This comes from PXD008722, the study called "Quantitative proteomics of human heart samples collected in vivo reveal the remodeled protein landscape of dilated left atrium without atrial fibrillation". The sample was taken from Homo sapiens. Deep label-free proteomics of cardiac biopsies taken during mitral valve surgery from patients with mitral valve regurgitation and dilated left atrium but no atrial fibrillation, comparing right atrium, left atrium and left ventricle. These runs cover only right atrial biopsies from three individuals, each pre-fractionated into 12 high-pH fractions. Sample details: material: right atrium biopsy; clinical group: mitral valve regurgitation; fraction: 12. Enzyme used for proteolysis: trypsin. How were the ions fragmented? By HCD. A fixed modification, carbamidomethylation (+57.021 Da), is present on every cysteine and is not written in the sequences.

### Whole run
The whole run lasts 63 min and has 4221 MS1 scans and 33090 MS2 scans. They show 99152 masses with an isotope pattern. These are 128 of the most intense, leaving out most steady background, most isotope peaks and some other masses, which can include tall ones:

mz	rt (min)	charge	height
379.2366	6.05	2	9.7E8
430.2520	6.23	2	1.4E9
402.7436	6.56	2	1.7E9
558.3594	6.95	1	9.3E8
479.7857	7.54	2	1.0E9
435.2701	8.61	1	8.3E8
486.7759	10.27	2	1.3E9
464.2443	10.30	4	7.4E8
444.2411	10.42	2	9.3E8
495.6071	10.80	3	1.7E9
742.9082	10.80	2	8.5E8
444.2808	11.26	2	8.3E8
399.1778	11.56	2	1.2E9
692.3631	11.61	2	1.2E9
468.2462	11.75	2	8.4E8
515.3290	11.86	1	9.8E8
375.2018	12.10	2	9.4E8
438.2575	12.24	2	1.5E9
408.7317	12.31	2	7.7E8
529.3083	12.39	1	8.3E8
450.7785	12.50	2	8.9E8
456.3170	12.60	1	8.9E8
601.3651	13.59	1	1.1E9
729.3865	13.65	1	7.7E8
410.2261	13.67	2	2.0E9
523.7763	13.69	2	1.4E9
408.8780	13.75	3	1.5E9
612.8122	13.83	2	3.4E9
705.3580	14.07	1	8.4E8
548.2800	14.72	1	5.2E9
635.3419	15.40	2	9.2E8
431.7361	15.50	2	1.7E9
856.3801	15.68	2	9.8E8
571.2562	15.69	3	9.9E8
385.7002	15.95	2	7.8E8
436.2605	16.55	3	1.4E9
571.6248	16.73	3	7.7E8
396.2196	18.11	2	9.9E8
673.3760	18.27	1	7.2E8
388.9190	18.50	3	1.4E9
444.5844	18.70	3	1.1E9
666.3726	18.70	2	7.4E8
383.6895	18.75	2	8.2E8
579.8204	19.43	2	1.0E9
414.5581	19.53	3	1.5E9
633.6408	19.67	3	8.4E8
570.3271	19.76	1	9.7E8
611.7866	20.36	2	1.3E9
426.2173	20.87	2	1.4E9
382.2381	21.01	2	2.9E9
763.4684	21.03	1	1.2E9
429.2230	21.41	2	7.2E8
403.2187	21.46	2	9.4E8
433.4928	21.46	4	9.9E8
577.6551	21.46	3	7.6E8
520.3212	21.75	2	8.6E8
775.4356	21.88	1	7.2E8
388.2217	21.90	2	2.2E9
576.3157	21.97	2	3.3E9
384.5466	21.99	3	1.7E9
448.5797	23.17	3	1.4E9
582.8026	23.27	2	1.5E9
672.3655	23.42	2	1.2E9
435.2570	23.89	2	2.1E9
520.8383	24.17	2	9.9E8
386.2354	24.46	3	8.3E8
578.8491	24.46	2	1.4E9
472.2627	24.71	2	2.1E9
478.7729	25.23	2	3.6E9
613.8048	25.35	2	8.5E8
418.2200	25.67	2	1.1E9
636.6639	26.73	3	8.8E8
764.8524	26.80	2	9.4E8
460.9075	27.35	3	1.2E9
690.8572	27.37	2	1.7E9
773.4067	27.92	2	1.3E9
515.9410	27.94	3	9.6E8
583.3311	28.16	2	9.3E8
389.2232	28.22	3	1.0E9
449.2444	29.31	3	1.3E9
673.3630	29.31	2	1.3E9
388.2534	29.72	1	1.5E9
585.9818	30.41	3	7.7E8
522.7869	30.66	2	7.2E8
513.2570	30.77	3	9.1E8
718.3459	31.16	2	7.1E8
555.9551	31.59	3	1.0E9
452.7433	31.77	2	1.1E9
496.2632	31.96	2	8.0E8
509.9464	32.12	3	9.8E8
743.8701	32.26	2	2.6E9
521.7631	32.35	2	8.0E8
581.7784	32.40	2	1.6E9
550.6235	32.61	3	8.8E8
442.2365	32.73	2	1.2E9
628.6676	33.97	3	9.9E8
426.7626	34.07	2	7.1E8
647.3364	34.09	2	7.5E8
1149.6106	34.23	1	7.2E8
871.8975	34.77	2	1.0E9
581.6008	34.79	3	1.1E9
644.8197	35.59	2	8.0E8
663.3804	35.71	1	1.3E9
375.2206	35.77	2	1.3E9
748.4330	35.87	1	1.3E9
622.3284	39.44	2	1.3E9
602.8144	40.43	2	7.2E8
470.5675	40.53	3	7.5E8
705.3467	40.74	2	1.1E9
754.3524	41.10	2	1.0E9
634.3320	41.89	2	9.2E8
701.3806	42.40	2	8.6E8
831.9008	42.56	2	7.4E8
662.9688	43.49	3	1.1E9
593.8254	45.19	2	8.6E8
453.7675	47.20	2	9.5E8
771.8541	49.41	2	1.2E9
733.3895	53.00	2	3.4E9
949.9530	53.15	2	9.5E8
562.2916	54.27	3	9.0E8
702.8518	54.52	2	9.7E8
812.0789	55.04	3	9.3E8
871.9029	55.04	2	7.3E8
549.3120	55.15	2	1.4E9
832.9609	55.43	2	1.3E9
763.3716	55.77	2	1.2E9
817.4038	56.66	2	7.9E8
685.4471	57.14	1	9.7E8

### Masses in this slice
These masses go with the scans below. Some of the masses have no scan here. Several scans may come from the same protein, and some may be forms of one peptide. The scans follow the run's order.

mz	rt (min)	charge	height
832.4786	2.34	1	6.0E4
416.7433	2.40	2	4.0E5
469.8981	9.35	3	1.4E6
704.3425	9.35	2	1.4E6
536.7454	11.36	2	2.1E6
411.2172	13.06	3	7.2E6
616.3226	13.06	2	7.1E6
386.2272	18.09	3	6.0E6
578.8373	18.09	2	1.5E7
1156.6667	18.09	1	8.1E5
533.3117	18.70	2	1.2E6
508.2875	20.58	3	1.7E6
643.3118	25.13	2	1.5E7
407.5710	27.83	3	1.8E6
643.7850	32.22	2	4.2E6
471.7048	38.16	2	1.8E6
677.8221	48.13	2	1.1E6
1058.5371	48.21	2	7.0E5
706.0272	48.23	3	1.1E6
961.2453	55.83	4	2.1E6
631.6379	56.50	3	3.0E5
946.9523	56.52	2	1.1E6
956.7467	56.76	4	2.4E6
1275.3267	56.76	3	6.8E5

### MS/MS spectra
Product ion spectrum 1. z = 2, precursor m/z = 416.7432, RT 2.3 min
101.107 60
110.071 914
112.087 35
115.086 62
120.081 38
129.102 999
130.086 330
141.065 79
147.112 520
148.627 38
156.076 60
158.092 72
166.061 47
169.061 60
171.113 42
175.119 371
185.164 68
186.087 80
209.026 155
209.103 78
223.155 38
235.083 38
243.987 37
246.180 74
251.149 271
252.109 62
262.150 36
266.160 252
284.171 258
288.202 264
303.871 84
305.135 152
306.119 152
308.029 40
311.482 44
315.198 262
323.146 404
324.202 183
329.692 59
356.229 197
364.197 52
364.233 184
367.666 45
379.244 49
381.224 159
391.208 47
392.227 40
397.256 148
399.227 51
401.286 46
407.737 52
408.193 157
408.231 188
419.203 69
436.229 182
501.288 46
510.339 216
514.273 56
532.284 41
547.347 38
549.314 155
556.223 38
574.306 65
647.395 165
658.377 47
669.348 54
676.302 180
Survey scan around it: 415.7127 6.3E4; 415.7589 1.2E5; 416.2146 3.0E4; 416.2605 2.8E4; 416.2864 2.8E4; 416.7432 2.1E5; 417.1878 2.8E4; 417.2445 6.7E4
Call: ANHILHK (99%)
Protein: Protein FAN (NSMAF, Q92636)
Interpreted peaks:
imm(K): 101.107
imm(H): 110.071
y1-H2O: 129.102
y1-NH3: 130.086
y1: 147.112
a2: 158.092
b2-NH3: 169.061
b2: 186.087
HI-CO internal: 223.155
HI internal: 251.149
NH internal: 252.109
y2-H2O: 266.160
y2: 284.171
b3-H2O: 305.135
b3-NH3: 306.119
b3: 323.146
y5 2+: 324.202
HIL internal: 364.233
y3-H2O: 379.244
y6 2+: 381.224
y3: 397.256
parent-H2O 2+: 407.737
parent-NH3 2+: 408.231
b4-NH3: 419.203
b4: 436.229
HILH internal: 501.288
y4: 510.339
b5-NH3: 532.284
b5: 549.314
y5: 647.395
b6-NH3: 669.348

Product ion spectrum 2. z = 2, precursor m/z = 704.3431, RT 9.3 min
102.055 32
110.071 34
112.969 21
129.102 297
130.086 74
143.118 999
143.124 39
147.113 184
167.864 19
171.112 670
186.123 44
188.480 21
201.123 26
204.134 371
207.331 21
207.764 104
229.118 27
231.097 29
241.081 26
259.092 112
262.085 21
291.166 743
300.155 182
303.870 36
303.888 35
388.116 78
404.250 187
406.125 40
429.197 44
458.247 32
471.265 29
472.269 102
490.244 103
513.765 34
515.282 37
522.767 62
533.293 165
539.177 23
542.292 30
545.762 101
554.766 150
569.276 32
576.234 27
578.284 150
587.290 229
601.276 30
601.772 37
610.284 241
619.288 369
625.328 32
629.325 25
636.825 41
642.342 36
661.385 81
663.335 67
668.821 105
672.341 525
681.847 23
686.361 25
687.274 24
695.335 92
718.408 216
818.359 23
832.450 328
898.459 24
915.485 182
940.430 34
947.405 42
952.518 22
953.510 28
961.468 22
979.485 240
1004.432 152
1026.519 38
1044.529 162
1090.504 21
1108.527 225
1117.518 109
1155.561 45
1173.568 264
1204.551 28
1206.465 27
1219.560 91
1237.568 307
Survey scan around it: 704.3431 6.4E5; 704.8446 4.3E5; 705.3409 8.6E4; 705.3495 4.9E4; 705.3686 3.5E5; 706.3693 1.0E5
Call: AVEEM(+15.99)NGKEISGK (99%)
Protein: Polyadenylate-binding protein 4 (PABPC4, Q13310)
Interpreted peaks:
imm(E): 102.055
y1-H2O: 129.102
y1-NH3: 130.086
a2: 143.118
y1: 147.113
b2: 171.112
y2-H2O: 186.123
IS internal: 201.123
y2: 204.134
VE internal: 229.118
EE-CO internal: 231.097
EE-H2O internal: 241.081
EE internal: 259.092
M(+15.99)N internal: 262.085
y3: 291.166
b3: 300.155
EEM(+15.99)-H2O internal: 388.116
y4: 404.250
EEM(+15.99) internal: 406.125
b4: 429.197
y9-CH4SO 2+: 458.247
y9 2+: 490.244
y5-H2O: 515.282
y10-CH4SO 2+: 522.767
y5: 533.293
y10-H2O 2+: 545.762
y10 2+: 554.766
b5: 576.234
y11-CH4SO 2+: 587.290
y11-H2O 2+: 610.284
y11 2+: 619.288
y12-CH4SO 2+: 636.825
y6: 661.385
y12 2+: 668.821
parent-CH4SO 2+: 672.341
parent-H2O 2+: 695.335
y7: 718.408
y8: 832.450
y9-CH4SO: 915.485
b9-CH4SO: 940.430
y9-H2O: 961.468
y9: 979.485
b9: 1004.432
y10-CH4SO: 1044.529
y10: 1108.527
b10: 1117.518
y11-CH4SO: 1173.568
b11: 1204.551
y11-H2O: 1219.560
y11: 1237.568

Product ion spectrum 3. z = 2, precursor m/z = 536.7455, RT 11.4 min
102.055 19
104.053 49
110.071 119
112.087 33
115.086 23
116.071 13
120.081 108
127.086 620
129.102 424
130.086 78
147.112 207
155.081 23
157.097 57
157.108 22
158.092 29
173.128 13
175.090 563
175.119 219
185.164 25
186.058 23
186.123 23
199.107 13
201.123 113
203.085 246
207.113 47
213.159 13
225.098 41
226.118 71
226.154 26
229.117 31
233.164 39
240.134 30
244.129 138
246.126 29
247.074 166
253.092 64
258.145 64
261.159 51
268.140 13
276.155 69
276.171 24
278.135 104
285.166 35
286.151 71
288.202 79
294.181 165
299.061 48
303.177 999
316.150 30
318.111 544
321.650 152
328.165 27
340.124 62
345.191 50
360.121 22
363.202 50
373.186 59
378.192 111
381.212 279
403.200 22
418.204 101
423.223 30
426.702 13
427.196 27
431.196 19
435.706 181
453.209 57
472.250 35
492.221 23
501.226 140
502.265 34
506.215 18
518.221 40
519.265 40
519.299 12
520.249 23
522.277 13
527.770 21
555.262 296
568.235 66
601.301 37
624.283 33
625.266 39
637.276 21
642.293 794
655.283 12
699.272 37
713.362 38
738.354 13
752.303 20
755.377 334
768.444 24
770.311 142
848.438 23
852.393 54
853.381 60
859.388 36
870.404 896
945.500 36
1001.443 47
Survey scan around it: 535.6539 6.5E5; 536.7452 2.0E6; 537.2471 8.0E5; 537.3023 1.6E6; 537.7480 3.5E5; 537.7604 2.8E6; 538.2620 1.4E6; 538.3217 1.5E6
Call: AMDLSHDQR (99%)
Protein: Neurobeachin (NBEA, Q8NFP9)
Interpreted peaks:
imm(M): 104.053
imm(H): 110.071
imm(R-NH3): 112.087
y1-H2O: 157.108
y1-NH3: 158.092
LS-CO internal: 173.128
a2: 175.090
y1: 175.119
LS internal: 201.123
b2: 203.085
SH internal: 225.098
DL internal: 229.117
MD internal: 247.074
HD internal: 253.092
y4 2+: 278.135
y2-H2O: 285.166
y2-NH3: 286.151
y2: 303.177
DLS internal: 316.150
b3: 318.111
y5 2+: 321.650
SHD internal: 340.124
y6 2+: 378.192
a4: 403.200
y3: 418.204
y7-H2O 2+: 426.702
y7-NH3 2+: 427.196
b4: 431.196
y7 2+: 435.706
DLSH internal: 453.209
y8-H2O 2+: 492.221
y8 2+: 501.226
b5: 518.221
y4: 555.262
y5-H2O: 624.283
y5-NH3: 625.266
b6-H2O: 637.276
y5: 642.293
b6: 655.283
y6-NH3: 738.354
b7-H2O: 752.303
y6: 755.377
b7: 770.311
y7-H2O: 852.393
y7-NH3: 853.381
y7: 870.404
y8: 1001.443

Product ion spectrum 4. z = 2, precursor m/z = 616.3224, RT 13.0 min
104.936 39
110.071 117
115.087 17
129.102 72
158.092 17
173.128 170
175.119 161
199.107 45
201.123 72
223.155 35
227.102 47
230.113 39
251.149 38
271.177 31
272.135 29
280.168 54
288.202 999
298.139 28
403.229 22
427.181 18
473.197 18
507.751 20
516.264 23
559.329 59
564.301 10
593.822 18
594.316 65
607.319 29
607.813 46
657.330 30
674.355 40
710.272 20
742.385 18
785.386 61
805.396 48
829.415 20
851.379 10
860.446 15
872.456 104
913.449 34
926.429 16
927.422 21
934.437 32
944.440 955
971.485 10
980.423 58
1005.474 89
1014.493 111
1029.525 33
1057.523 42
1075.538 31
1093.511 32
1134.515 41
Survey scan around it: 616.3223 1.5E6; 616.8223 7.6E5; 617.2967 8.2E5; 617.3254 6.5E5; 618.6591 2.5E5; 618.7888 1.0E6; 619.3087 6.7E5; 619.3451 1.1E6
Call: SITQQDRDLR (99%)
Protein: Neurobeachin (NBEA, Q8NFP9)
Interpreted peaks:
y1-NH3: 158.092
a2: 173.128
y1: 175.119
b2: 201.123
TQ internal: 230.113
y2-NH3: 271.177
DR internal: 272.135
y2: 288.202
y3: 403.229
TQQD internal: 473.197
y8-NH3 2+: 507.751
y8 2+: 516.264
y4: 559.329
parent-H2O 2+: 607.319
parent-NH3 2+: 607.813
y5-NH3: 657.330
y5: 674.355
y6-NH3: 785.386
b7: 829.415
y7-NH3: 913.449
b8-H2O: 926.429
b8-NH3: 927.422
b8: 944.440
y8-NH3: 1014.493
a9: 1029.525
b9: 1057.523

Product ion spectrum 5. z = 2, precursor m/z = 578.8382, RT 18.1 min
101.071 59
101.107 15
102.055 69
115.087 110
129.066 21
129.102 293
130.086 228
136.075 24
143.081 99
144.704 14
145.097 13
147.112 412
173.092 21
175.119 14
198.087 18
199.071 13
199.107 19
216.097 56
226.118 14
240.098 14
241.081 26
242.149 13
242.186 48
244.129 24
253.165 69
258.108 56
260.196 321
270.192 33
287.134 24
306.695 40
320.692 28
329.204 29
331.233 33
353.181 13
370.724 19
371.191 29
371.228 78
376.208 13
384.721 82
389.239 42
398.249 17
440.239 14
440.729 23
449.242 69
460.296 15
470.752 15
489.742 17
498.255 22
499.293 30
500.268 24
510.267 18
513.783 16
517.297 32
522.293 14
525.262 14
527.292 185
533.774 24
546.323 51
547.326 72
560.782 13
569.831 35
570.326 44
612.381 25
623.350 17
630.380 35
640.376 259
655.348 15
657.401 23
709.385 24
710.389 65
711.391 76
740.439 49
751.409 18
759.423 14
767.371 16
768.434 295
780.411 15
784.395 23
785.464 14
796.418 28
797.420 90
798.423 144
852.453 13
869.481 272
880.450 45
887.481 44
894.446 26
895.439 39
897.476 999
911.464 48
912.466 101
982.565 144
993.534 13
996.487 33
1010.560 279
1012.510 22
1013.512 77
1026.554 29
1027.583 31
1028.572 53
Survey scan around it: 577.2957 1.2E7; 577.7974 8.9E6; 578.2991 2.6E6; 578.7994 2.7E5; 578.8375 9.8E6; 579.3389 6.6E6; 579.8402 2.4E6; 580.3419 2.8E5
Call: IRQEIQELK (99%)
Protein: Vacuolar protein sorting-associated protein 11 homolog (VPS11, Q9H270)
Interpreted peaks:
imm(Q): 101.071
imm(K): 101.107
imm(E): 102.055
y1-H2O: 129.102
y1-NH3: 130.086
y1: 147.112
QE-H2O internal: 240.098
IQ internal: 242.149
y2-H2O: 242.186
b2-NH3: 253.165
QE internal: 258.108
y2: 260.196
b2: 270.192
b5 2+: 320.692
QEI-H2O internal: 353.181
QEI internal: 371.191
y3-H2O: 371.228
b6-NH3 2+: 376.208
b6 2+: 384.721
y3: 389.239
b3: 398.249
b7-H2O 2+: 440.239
b7-NH3 2+: 440.729
b7 2+: 449.242
y4-NH3: 500.268
b4-NH3: 510.267
y8-NH3 2+: 513.783
y4: 517.297
y8 2+: 522.293
b4: 527.292
parent-H2O 2+: 569.831
parent-NH3 2+: 570.326
a5: 612.381
b5-NH3: 623.350
y5: 630.380
b5: 640.376
a6: 740.439
b6-NH3: 751.409
y6: 759.423
b6: 768.434
a7: 869.481
b7-NH3: 880.450
y7: 887.481
b7: 897.476
a8: 982.565
b8-NH3: 993.534
b8: 1010.560
y8-NH3: 1026.554
Looks chimeric with: AATNSYSQALK/2 at m/z 577.30, with b2 143.081, b3 244.129, y3 331.233, y5 546.323, y6 709.385, y7 796.418

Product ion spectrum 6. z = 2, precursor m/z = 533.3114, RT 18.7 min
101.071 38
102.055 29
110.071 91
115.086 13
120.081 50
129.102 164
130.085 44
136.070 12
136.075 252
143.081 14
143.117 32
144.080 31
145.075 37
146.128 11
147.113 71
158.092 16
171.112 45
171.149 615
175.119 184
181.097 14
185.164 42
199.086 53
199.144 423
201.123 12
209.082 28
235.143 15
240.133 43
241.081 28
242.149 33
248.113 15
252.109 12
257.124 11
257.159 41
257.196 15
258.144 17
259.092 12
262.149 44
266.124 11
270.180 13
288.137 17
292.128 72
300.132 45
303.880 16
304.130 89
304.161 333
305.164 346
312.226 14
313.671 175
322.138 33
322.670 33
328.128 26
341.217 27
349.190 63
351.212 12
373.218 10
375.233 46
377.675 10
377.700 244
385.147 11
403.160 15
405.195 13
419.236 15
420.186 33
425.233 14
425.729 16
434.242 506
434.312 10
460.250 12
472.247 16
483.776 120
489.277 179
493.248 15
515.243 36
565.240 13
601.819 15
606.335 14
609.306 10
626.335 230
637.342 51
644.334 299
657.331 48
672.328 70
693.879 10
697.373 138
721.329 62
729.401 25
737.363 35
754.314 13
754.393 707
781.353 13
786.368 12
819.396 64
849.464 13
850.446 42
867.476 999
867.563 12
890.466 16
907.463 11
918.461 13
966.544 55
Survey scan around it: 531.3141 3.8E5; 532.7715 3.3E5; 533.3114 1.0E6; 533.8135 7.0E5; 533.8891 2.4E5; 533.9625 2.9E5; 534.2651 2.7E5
Call: VVLGAHNLSR (99%)
Protein: Neutrophil elastase (ELANE, P08246)
Interpreted peaks:
imm(H): 110.071
LG-CO internal: 143.117
y1-NH3: 158.092
LG internal: 171.112
a2: 171.149
y1: 175.119
b2: 199.144
LS internal: 201.123
LGA internal: 242.149
HN internal: 252.109
y2: 262.149
GAH internal: 266.124
VLG internal: 270.180
b3: 312.226
y5 2+: 313.671
VLGA internal: 341.217
y6 2+: 349.190
y3: 375.233
y7 2+: 377.700
y8-H2O 2+: 425.233
y8-NH3 2+: 425.729
y8 2+: 434.242
y4-NH3: 472.247
y9 2+: 483.776
y4: 489.277
y5-NH3: 609.306
y5: 626.335
y6: 697.373
y7-NH3: 737.363
y7: 754.393
y8-H2O: 849.464
y8-NH3: 850.446
y8: 867.476
y9: 966.544

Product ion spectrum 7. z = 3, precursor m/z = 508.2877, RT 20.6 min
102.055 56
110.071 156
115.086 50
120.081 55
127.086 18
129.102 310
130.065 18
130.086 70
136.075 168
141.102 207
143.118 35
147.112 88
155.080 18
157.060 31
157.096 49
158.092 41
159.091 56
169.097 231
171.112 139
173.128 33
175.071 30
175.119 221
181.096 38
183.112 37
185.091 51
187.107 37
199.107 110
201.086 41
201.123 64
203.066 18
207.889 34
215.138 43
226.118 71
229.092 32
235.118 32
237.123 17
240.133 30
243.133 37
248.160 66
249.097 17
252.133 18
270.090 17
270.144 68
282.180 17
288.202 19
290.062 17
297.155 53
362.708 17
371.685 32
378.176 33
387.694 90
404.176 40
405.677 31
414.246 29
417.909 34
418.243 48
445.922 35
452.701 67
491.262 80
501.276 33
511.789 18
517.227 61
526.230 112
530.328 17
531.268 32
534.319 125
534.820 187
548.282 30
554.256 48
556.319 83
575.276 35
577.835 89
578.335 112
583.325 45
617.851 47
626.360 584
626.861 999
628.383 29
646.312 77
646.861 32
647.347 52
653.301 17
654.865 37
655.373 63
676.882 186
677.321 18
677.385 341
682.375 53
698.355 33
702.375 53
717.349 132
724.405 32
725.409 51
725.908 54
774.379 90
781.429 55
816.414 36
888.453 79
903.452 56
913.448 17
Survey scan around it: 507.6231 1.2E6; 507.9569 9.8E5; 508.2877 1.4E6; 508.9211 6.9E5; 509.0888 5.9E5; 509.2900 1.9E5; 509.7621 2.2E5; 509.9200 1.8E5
Call: unidentified

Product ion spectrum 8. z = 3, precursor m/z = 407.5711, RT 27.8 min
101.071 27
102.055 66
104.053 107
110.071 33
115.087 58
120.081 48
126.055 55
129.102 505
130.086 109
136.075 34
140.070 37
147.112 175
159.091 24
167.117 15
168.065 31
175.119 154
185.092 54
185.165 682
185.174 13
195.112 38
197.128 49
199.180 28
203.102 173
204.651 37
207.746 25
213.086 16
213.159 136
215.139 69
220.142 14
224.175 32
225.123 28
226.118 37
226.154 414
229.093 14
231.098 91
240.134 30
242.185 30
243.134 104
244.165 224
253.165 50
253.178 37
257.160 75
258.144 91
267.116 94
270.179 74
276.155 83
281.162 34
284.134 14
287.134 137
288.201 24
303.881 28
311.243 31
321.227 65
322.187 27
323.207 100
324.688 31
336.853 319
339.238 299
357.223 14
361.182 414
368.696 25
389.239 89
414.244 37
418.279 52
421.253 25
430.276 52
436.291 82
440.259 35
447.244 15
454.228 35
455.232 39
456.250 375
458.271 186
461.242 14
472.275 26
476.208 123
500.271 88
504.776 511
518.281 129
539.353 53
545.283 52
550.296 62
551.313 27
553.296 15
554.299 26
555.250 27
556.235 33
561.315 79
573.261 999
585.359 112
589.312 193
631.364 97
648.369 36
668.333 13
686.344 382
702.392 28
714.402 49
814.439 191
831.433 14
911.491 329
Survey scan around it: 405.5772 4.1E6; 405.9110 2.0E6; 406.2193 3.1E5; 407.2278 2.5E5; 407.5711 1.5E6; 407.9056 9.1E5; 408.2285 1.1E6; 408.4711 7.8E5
Call: unassigned

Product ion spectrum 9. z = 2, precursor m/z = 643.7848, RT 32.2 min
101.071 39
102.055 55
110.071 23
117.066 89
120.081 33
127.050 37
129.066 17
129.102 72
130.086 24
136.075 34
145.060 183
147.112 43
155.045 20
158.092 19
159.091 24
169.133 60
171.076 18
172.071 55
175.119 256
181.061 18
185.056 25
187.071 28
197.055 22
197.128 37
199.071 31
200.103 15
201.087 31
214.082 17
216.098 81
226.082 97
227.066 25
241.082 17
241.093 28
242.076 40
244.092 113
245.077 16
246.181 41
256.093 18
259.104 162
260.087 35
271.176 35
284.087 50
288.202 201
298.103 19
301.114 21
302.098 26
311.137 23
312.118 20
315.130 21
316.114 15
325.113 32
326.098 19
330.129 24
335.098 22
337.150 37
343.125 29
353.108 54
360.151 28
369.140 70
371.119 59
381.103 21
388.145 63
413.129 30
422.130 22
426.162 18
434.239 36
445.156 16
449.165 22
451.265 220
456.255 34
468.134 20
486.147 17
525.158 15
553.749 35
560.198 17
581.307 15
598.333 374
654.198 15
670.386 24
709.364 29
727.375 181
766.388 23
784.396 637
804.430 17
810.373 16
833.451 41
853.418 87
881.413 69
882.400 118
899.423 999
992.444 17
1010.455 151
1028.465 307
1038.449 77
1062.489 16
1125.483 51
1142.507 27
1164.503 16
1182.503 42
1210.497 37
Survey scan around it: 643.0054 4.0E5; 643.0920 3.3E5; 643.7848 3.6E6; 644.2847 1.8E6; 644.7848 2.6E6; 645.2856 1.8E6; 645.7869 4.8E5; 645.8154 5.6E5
Call: SGNEN(+0.98)GEFYLR (99%)
Protein: EGF-containing fibulin-like extracellular matrix protein 1 (EFEMP1, Q12805)
Interpreted peaks:
imm(E): 102.055
a2: 117.066
imm(F): 120.081
b2-H2O: 127.050
imm(Y): 136.075
b2: 145.060
y1-NH3: 158.092
GN internal: 172.071
y1: 175.119
GE internal: 187.071
NE-CO internal: 216.098
NE-H2O internal: 226.082
EN(+0.98)-H2O internal: 227.066
b3-H2O: 241.093
b3-NH3: 242.076
NE internal: 244.092
EN(+0.98) internal: 245.077
b3: 259.104
y2-NH3: 271.176
EN(+0.98)G-H2O internal: 284.087
y2: 288.202
GNE internal: 301.114
EN(+0.98)G internal: 302.098
FY internal: 311.137
a4: 360.151
b4-NH3: 371.119
b4: 388.145
y3-NH3: 434.239
N(+0.98)GEF internal: 449.165
y3: 451.265
b5-NH3: 486.147
b6: 560.198
y4-NH3: 581.307
y4: 598.333
y5-H2O: 709.364
y5: 727.375
y6-H2O: 766.388
y6: 784.396
y7-H2O: 881.413
y7-NH3: 882.400
y7: 899.423
y8-H2O: 1010.455
y8: 1028.465
y9-NH3: 1125.483
y9: 1142.507
y10-NH3: 1182.503

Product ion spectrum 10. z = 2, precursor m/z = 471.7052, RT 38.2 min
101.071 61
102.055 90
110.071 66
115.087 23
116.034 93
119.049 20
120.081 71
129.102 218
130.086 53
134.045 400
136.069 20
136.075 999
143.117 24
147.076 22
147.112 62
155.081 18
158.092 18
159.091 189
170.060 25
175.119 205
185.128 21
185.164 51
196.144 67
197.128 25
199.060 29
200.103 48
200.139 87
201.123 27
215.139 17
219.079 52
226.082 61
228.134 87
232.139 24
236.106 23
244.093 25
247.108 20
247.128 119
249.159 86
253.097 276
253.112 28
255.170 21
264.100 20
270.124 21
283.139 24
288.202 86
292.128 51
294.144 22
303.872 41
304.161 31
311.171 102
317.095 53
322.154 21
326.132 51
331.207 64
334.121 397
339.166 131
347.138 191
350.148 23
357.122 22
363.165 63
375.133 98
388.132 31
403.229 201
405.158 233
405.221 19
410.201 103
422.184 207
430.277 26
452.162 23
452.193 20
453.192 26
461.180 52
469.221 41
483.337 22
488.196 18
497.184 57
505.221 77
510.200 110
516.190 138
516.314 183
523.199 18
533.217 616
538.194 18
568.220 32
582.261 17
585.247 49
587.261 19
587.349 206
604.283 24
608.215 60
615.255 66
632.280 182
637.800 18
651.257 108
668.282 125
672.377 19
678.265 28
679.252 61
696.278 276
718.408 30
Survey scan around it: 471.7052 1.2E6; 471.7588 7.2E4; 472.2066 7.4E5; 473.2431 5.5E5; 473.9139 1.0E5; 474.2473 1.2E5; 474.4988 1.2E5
Call: WM(+15.99)AQYID (95%)
Protein: Small COPII coat GTPase SAR1B (SAR1B, Q9Y6B6)
Interpreted peaks:
imm(Q): 101.071
y1-H2O: 116.034
y1: 134.045
imm(Y): 136.075
imm(W): 159.091
y2: 247.128
b2-CH4SO: 270.124
b2: 334.121
M(+15.99)AQ internal: 347.138
AQY internal: 363.165
b3: 405.158
b4-CH4SO: 469.221
a4: 505.221
M(+15.99)AQY internal: 510.200
b4-NH3: 516.190
b4: 533.217
b5-CH4SO: 632.280
a5: 668.282
b5-H2O: 678.265
b5-NH3: 679.252
b5: 696.278

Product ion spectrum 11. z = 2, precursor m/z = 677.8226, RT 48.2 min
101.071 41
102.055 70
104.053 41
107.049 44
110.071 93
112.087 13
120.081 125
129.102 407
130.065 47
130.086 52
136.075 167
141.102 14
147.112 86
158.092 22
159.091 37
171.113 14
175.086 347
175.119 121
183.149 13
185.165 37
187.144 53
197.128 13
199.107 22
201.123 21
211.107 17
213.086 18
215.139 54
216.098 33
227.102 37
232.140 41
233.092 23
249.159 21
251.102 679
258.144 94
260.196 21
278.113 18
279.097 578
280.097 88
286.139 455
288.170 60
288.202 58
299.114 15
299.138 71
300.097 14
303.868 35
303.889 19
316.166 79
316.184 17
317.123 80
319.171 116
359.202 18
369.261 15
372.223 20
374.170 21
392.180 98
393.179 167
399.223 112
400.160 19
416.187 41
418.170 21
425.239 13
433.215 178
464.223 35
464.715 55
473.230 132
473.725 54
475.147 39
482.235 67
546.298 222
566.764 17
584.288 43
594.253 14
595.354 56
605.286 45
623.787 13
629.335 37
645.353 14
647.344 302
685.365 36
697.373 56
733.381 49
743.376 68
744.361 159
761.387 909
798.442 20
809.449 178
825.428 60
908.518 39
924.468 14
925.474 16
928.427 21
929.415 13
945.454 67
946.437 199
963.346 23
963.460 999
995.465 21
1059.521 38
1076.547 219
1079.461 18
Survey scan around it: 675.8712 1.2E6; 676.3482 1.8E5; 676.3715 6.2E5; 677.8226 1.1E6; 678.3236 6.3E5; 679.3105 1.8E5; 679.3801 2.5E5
Call: DYIW(+15.99)NTLNSGR (90%)
Protein: Citrate synthase, mitochondrial (CS, O75390)
Interpreted peaks:
imm(R-NH3): 112.087
imm(Y): 136.075
y1-NH3: 158.092
imm(W): 159.091
y1: 175.119
TL-CO internal: 187.144
TL-H2O internal: 197.128
TL internal: 215.139
NT internal: 216.098
y2: 232.140
a2: 251.102
b2: 279.097
IW(+15.99)-CO internal: 288.170
IW(+15.99) internal: 316.166
W(+15.99)N internal: 317.123
y3: 319.171
b3-H2O: 374.170
b3: 392.180
W(+15.99)NT-H2O internal: 400.160
y4-NH3: 416.187
W(+15.99)NT internal: 418.170
y4: 433.215
y8-H2O 2+: 473.230
y8-NH3 2+: 473.725
y8 2+: 482.235
y5: 546.298
b4: 594.253
y6-H2O: 629.335
y6: 647.344
y7-H2O: 743.376
y7-NH3: 744.361
y7: 761.387
y8-H2O: 945.454
y8-NH3: 946.437
y8: 963.460
y9-NH3: 1059.521
y9: 1076.547

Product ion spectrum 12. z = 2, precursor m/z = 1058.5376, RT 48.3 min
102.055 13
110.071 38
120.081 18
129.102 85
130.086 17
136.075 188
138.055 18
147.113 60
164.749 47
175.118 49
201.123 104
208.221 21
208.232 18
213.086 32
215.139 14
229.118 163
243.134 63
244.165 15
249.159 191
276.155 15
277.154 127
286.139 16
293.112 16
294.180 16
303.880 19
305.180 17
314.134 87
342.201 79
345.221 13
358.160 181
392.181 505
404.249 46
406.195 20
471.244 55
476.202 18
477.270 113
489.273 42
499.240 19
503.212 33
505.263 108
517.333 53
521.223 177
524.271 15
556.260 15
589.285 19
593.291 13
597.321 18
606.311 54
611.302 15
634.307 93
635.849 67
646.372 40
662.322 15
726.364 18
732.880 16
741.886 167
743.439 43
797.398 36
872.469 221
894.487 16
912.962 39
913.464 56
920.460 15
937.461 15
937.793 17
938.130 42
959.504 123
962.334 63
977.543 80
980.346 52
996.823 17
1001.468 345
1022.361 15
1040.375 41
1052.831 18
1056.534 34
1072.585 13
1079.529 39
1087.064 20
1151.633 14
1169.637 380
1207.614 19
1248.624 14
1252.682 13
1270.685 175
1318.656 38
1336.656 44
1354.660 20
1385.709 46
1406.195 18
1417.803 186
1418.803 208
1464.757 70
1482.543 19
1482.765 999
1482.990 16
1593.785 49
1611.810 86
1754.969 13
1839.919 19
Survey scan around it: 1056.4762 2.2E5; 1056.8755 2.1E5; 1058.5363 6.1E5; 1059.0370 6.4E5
Call: YIDLEPDTPLSPEELKEK (99%)
Protein: Pleckstrin homology domain-containing family A member 6 (PLEKHA6, Q9Y2H5)
Interpreted peaks:
imm(E): 102.055
y1-H2O: 129.102
y1-NH3: 130.086
imm(Y): 136.075
y1: 147.113
LS internal: 201.123
PD internal: 213.086
LE-CO internal: 215.139
ID internal: 229.118
LE internal: 243.134
a2: 249.159
y2: 276.155
b2: 277.154
PDT internal: 314.134
IDL internal: 342.201
DLE internal: 358.160
b3: 392.181
y3: 404.249
IDLE internal: 471.244
a4: 477.270
b4: 505.263
y4: 517.333
PDTPL internal: 524.271
PEELK internal: 597.321
a5: 606.311
PDTPLS internal: 611.302
b5: 634.307
y11 2+: 635.849
y5: 646.372
PEELKE internal: 726.364
y13-H2O 2+: 732.880
y13 2+: 741.886
y14-H2O 2+: 797.398
y7: 872.469
y16 2+: 920.460
y8: 959.504
y9: 1072.585
y10-H2O: 1151.633
y10: 1169.637
y11-H2O: 1252.682
y11: 1270.685
y12: 1385.709
y13-H2O: 1464.757
y13: 1482.765
y14-H2O: 1593.785
y14: 1611.810
y16: 1839.919

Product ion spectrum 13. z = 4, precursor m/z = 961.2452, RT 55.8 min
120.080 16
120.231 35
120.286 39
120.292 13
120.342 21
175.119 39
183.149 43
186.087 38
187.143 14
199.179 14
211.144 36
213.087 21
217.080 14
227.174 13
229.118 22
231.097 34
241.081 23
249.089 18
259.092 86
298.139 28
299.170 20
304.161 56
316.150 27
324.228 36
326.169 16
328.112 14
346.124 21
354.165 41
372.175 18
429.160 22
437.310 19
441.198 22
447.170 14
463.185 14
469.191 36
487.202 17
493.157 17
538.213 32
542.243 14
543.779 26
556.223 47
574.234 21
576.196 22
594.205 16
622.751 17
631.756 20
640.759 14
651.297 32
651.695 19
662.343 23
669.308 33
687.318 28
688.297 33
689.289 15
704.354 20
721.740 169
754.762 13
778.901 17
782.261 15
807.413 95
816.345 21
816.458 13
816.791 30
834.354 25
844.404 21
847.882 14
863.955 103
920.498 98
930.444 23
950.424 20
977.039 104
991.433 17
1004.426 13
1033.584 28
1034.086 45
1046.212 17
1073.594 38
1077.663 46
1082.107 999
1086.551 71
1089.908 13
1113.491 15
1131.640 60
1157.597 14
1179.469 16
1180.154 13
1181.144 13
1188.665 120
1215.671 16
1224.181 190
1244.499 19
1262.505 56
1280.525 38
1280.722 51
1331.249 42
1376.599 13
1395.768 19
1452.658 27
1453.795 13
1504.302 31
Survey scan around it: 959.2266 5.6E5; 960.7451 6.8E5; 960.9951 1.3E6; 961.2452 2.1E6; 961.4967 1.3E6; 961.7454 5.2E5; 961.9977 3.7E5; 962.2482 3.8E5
Call: EELDSLM(+15.99)TDETIANVPILILGNKIDRPEAISEER via the M+2 peak (99%)
Protein: Small COPII coat GTPase SAR1B (SAR1B, Q9Y6B6)
Interpreted peaks:
y1: 175.119
PI-CO internal: 183.149
AN internal: 186.087
IL-CO internal: 199.179
PI internal: 211.144
TD internal: 217.080
IL internal: 227.174
LD internal: 229.118
a2: 231.097
b2-H2O: 241.081
M(+15.99)T internal: 249.089
b2: 259.092
PEA internal: 298.139
IAN internal: 299.170
y2: 304.161
LDS internal: 316.150
PIL internal: 324.228
TDE-H2O internal: 328.112
TDE internal: 346.124
b3-H2O: 354.165
b3: 372.175
PILI internal: 437.310
TDET internal: 447.170
DSLM(+15.99) internal: 463.185
b4-H2O: 469.191
b4: 487.202
M(+15.99)TDE internal: 493.157
y9 2+: 543.779
b5-H2O: 556.223
b5: 574.234
y17 3+: 651.695
b6-H2O: 669.308
b6: 687.318
y6: 704.354
y19 3+: 721.740
y20 3+: 754.762
y13 2+: 778.901
y14 2+: 807.413
b7-H2O: 816.345
y22 3+: 816.458
y22 3+ 13C: 816.791
b7: 834.354
y15 2+: 863.955
y16 2+: 920.498
y8: 930.444
y17 2+: 977.039
y18 2+: 1033.584
y18 2+ 13C: 1034.086
b28 3+: 1046.212
y19-NH3 2+: 1073.594
y19 2+: 1082.107
y9: 1086.551
y20 2+: 1131.640
b10: 1179.469
y21-NH3 2+: 1180.154
y21 2+: 1188.665
y22-NH3 2+: 1215.671
y22 2+: 1224.181
b11-H2O: 1262.505
b11: 1280.525
y23 2+: 1280.722
y24 2+: 1331.249
y25 2+: 1395.768

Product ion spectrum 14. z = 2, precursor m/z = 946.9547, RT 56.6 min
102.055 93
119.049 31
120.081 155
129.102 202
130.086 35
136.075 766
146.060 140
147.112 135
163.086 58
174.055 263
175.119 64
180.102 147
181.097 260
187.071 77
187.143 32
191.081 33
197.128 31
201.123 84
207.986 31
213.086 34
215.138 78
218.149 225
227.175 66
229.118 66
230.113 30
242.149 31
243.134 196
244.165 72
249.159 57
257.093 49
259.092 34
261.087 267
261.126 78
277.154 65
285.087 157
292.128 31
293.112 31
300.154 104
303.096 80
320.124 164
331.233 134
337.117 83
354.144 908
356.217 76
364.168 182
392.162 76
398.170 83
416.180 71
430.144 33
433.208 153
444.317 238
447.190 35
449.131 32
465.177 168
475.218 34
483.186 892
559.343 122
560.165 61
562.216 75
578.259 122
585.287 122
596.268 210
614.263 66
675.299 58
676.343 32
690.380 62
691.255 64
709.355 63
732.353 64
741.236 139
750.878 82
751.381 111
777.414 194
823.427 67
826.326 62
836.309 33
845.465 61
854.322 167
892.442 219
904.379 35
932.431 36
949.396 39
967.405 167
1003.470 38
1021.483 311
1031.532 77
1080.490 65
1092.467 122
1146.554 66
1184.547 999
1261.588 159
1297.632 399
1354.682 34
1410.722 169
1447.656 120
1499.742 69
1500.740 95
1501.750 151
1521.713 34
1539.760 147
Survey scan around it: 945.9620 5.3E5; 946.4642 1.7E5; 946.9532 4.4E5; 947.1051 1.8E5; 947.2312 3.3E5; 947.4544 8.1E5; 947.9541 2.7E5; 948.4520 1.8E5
Call: YW(+3.99)ELIYEDSMDLIAK (90%)
Protein: Citrate synthase, mitochondrial (CS, O75390)
Interpreted peaks:
imm(E): 102.055
y1-H2O: 129.102
y1-NH3: 130.086
imm(Y): 136.075
y1: 147.112
y2-NH3: 201.123
EL-CO internal: 215.138
y2: 218.149
LI internal: 227.175
DL internal: 229.118
EL internal: 243.134
IY-CO internal: 249.159
IY internal: 277.154
W(+3.99)E-CO internal: 292.128
YE internal: 293.112
W(+3.99)E internal: 320.124
y3: 331.233
b2: 354.144
ELI internal: 356.217
W(+3.99)EL internal: 433.208
y4: 444.317
SMDL internal: 447.190
DSMD internal: 449.131
b3-H2O: 465.177
b3: 483.186
y5: 559.343
b4-H2O: 578.259
b4: 596.268
y6: 690.380
b5: 709.355
y7: 777.414
y8: 892.442
y9-H2O: 1003.470
y9: 1021.483
y10: 1184.547
y11: 1297.632
y12: 1410.722
y13: 1539.760

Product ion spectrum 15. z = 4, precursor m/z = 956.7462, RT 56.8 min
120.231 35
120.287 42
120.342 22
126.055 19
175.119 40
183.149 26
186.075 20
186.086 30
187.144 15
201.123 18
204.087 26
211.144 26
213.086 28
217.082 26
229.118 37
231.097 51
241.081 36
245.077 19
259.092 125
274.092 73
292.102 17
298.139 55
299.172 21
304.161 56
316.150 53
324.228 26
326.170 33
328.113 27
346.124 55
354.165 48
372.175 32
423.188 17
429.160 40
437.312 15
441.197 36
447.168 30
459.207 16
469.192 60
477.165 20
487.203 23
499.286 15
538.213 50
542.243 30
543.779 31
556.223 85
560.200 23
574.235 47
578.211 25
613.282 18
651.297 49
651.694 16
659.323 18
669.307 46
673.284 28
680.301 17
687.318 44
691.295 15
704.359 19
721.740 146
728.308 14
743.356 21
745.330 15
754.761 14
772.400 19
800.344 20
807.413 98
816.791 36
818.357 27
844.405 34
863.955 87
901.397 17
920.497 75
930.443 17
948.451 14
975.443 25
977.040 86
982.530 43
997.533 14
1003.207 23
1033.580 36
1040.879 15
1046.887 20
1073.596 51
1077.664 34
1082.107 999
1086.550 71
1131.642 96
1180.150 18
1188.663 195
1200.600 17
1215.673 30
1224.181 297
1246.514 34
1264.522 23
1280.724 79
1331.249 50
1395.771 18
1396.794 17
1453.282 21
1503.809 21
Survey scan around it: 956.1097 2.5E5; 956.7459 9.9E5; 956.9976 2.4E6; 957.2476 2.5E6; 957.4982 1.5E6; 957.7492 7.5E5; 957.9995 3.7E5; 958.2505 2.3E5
Call: EELDSLMTDETIANVPILILGNKIDRPEAISEER (99%)
Protein: Small COPII coat GTPase SAR1B (SAR1B, Q9Y6B6)
Interpreted peaks:
y1: 175.119
PI-CO internal: 183.149
AN internal: 186.086
SL internal: 201.123
PI internal: 211.144
TD internal: 217.082
LD internal: 229.118
a2: 231.097
b2-H2O: 241.081
DE internal: 245.077
b2: 259.092
PEA internal: 298.139
IAN internal: 299.172
y2: 304.161
LDS internal: 316.150
PIL internal: 324.228
TDE-H2O internal: 328.113
TDE internal: 346.124
b3-H2O: 354.165
b3: 372.175
PILI internal: 437.312
TDET internal: 447.168
a4: 459.207
b4-H2O: 469.192
MTDE internal: 477.165
b4: 487.203
y9 2+: 543.779
b5-H2O: 556.223
b5: 574.235
y17 3+: 651.694
a6: 659.323
b6-H2O: 669.307
b6: 687.318
y6: 704.359
y19 3+: 721.740
y20 3+: 754.761
b7-H2O: 800.344
y14 2+: 807.413
b7: 818.357
y15 2+: 863.955
b8-H2O: 901.397
y16 2+: 920.497
y8: 930.443
y17 2+: 977.040
y18 2+: 1033.580
b28 3+: 1040.879
y19-NH3 2+: 1073.596
y19 2+: 1082.107
y9: 1086.550
y20 2+: 1131.642
y21-NH3 2+: 1180.150
y21 2+: 1188.663
y22-NH3 2+: 1215.673
y22 2+: 1224.181
b11-H2O: 1246.514
b11: 1264.522
y23 2+: 1280.724
y24 2+: 1331.249
y25 2+: 1395.771
y26 2+: 1453.282
y27 2+: 1503.809

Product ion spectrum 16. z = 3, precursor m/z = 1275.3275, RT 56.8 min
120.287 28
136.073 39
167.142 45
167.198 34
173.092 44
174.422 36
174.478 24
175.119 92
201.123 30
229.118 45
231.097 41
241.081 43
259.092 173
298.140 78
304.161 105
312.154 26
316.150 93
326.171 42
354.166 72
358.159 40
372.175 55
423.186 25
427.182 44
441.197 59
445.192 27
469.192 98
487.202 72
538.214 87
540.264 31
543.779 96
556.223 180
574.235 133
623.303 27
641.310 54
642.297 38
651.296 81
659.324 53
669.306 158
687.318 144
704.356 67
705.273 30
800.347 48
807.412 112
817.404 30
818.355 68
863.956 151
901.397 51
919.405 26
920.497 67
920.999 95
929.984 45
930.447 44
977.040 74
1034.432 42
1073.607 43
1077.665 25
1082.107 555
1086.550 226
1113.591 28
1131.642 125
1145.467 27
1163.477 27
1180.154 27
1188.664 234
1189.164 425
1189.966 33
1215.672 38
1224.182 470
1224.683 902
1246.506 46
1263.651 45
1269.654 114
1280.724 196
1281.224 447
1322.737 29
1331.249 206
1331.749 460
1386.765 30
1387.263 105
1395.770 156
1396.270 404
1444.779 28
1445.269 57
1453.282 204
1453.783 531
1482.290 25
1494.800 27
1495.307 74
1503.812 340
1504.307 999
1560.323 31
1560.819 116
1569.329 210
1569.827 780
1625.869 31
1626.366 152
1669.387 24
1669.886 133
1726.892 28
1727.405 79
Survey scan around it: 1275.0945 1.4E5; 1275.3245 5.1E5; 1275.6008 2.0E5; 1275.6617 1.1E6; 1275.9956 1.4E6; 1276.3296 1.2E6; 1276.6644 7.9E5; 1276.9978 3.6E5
Same neutral mass as scan 15, at another charge and at about the same time. Shared peaks include that scan's y20 2+, y21 2+, y22 2+, y23 2+, y24 2+, y25 2+, y26 2+ and y27 2+.
Call: EELDSLMTDETIANVPILILGNKIDRPEAISEER (99%)
Protein: Small COPII coat GTPase SAR1B (SAR1B, Q9Y6B6)
Interpreted peaks:
y1: 175.119
SL internal: 201.123
LD internal: 229.118
a2: 231.097
b2-H2O: 241.081
b2: 259.092
PEA internal: 298.140
y2: 304.161
LDS internal: 316.150
b3-H2O: 354.166
ELD internal: 358.159
b3: 372.175
ELDS internal: 445.192
b4-H2O: 469.192
b4: 487.202
y9 2+: 543.779
b5-H2O: 556.223
b5: 574.235
a6: 659.324
b6-H2O: 669.306
b6: 687.318
y6: 704.356
b7-H2O: 800.347
y14 2+: 807.412
b7: 818.355
y15 2+: 863.956
b8-H2O: 901.397
b8: 919.405
y16 2+: 920.497
y16 2+ 13C: 920.999
y8: 930.447
y17 2+: 977.040
b9: 1034.432
y19 2+: 1082.107
y9: 1086.550
y20 2+: 1131.642
b10-H2O: 1145.467
b10: 1163.477
y21-NH3 2+: 1180.154
y21 2+: 1188.664
y21 2+ 13C: 1189.164
y22-NH3 2+: 1215.672
y22 2+: 1224.182
y22 2+ 13C: 1224.683
b11-H2O: 1246.506
parent-NH3 3+: 1269.654
y23 2+: 1280.724
y23 2+ 13C: 1281.224
y24-NH3 2+: 1322.737
y24 2+: 1331.249
y24 2+ 13C: 1331.749
y25-H2O 2+: 1386.765
y25-NH3 2+: 1387.263
y25 2+: 1395.770
y25 2+ 13C: 1396.270
y26-NH3 2+: 1444.779
y26-NH3 2+ 13C: 1445.269
y26 2+: 1453.282
y26 2+ 13C: 1453.783
y27-H2O 2+: 1494.800
y27-H2O 2+ 13C: 1495.307
y27 2+: 1503.812
y27 2+ 13C: 1504.307
y28-H2O 2+: 1560.323
b28 2+: 1560.819
y28 2+: 1569.329
y29 2+: 1625.869
y30 2+: 1669.387
y15: 1726.892

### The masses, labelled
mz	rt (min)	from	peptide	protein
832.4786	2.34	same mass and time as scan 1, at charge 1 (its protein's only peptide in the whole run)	ANHILHK	NSMAF (rests on one peptide)
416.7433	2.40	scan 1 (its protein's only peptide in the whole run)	ANHILHK	NSMAF (rests on one peptide)
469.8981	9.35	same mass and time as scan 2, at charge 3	AVEEM(+15.99)NGKEISGK	PABPC4
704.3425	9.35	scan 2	AVEEM(+15.99)NGKEISGK	PABPC4
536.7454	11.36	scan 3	AMDLSHDQR	NBEA
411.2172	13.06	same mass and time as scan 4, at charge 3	SITQQDRDLR	NBEA
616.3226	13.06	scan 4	SITQQDRDLR	NBEA
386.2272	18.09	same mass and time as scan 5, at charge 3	IRQEIQELK	VPS11
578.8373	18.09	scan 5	IRQEIQELK	VPS11
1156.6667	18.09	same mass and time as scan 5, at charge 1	IRQEIQELK	VPS11
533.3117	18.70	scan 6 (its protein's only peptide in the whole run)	VVLGAHNLSR	ELANE (rests on one peptide)
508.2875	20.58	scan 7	unassigned	-
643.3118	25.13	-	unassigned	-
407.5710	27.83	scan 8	unassigned	-
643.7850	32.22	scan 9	SGNEN(+0.98)GEFYLR	EFEMP1
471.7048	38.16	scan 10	WM(+15.99)AQYID	SAR1B
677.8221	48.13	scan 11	DYIW(+15.99)NTLNSGR	CS
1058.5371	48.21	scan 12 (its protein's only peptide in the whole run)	YIDLEPDTPLSPEELKEK	PLEKHA6 (rests on one peptide)
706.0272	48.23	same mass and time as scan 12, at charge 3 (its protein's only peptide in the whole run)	YIDLEPDTPLSPEELKEK	PLEKHA6 (rests on one peptide)
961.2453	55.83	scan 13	EELDSLM(+15.99)TDETIANVPILILGNKIDRPEAISEER via the M+2 peak	SAR1B
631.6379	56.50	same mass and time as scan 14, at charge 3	YW(+3.99)ELIYEDSMDLIAK	CS
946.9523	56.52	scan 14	YW(+3.99)ELIYEDSMDLIAK	CS
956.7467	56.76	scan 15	EELDSLMTDETIANVPILILGNKIDRPEAISEER	SAR1B
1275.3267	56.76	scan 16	EELDSLMTDETIANVPILILGNKIDRPEAISEER	SAR1B

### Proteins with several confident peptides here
- Scans 3 and 4: 2 peptides of Neurobeachin (NBEA, Q8NFP9). These scans cover residues 1293-1302 and 2909-2917 of its 2946 residues.
- Scans 10, 13, 15 and 16: 2 peptides of Small COPII coat GTPase SAR1B (SAR1B, Q9Y6B6). These scans cover residues 113-146 and 192-198 of its 198 residues.
- Scans 11 and 14: 2 peptides of Citrate synthase, mitochondrial (CS, O75390). These scans cover residues 194-208 and 330-340 of its 466 residues.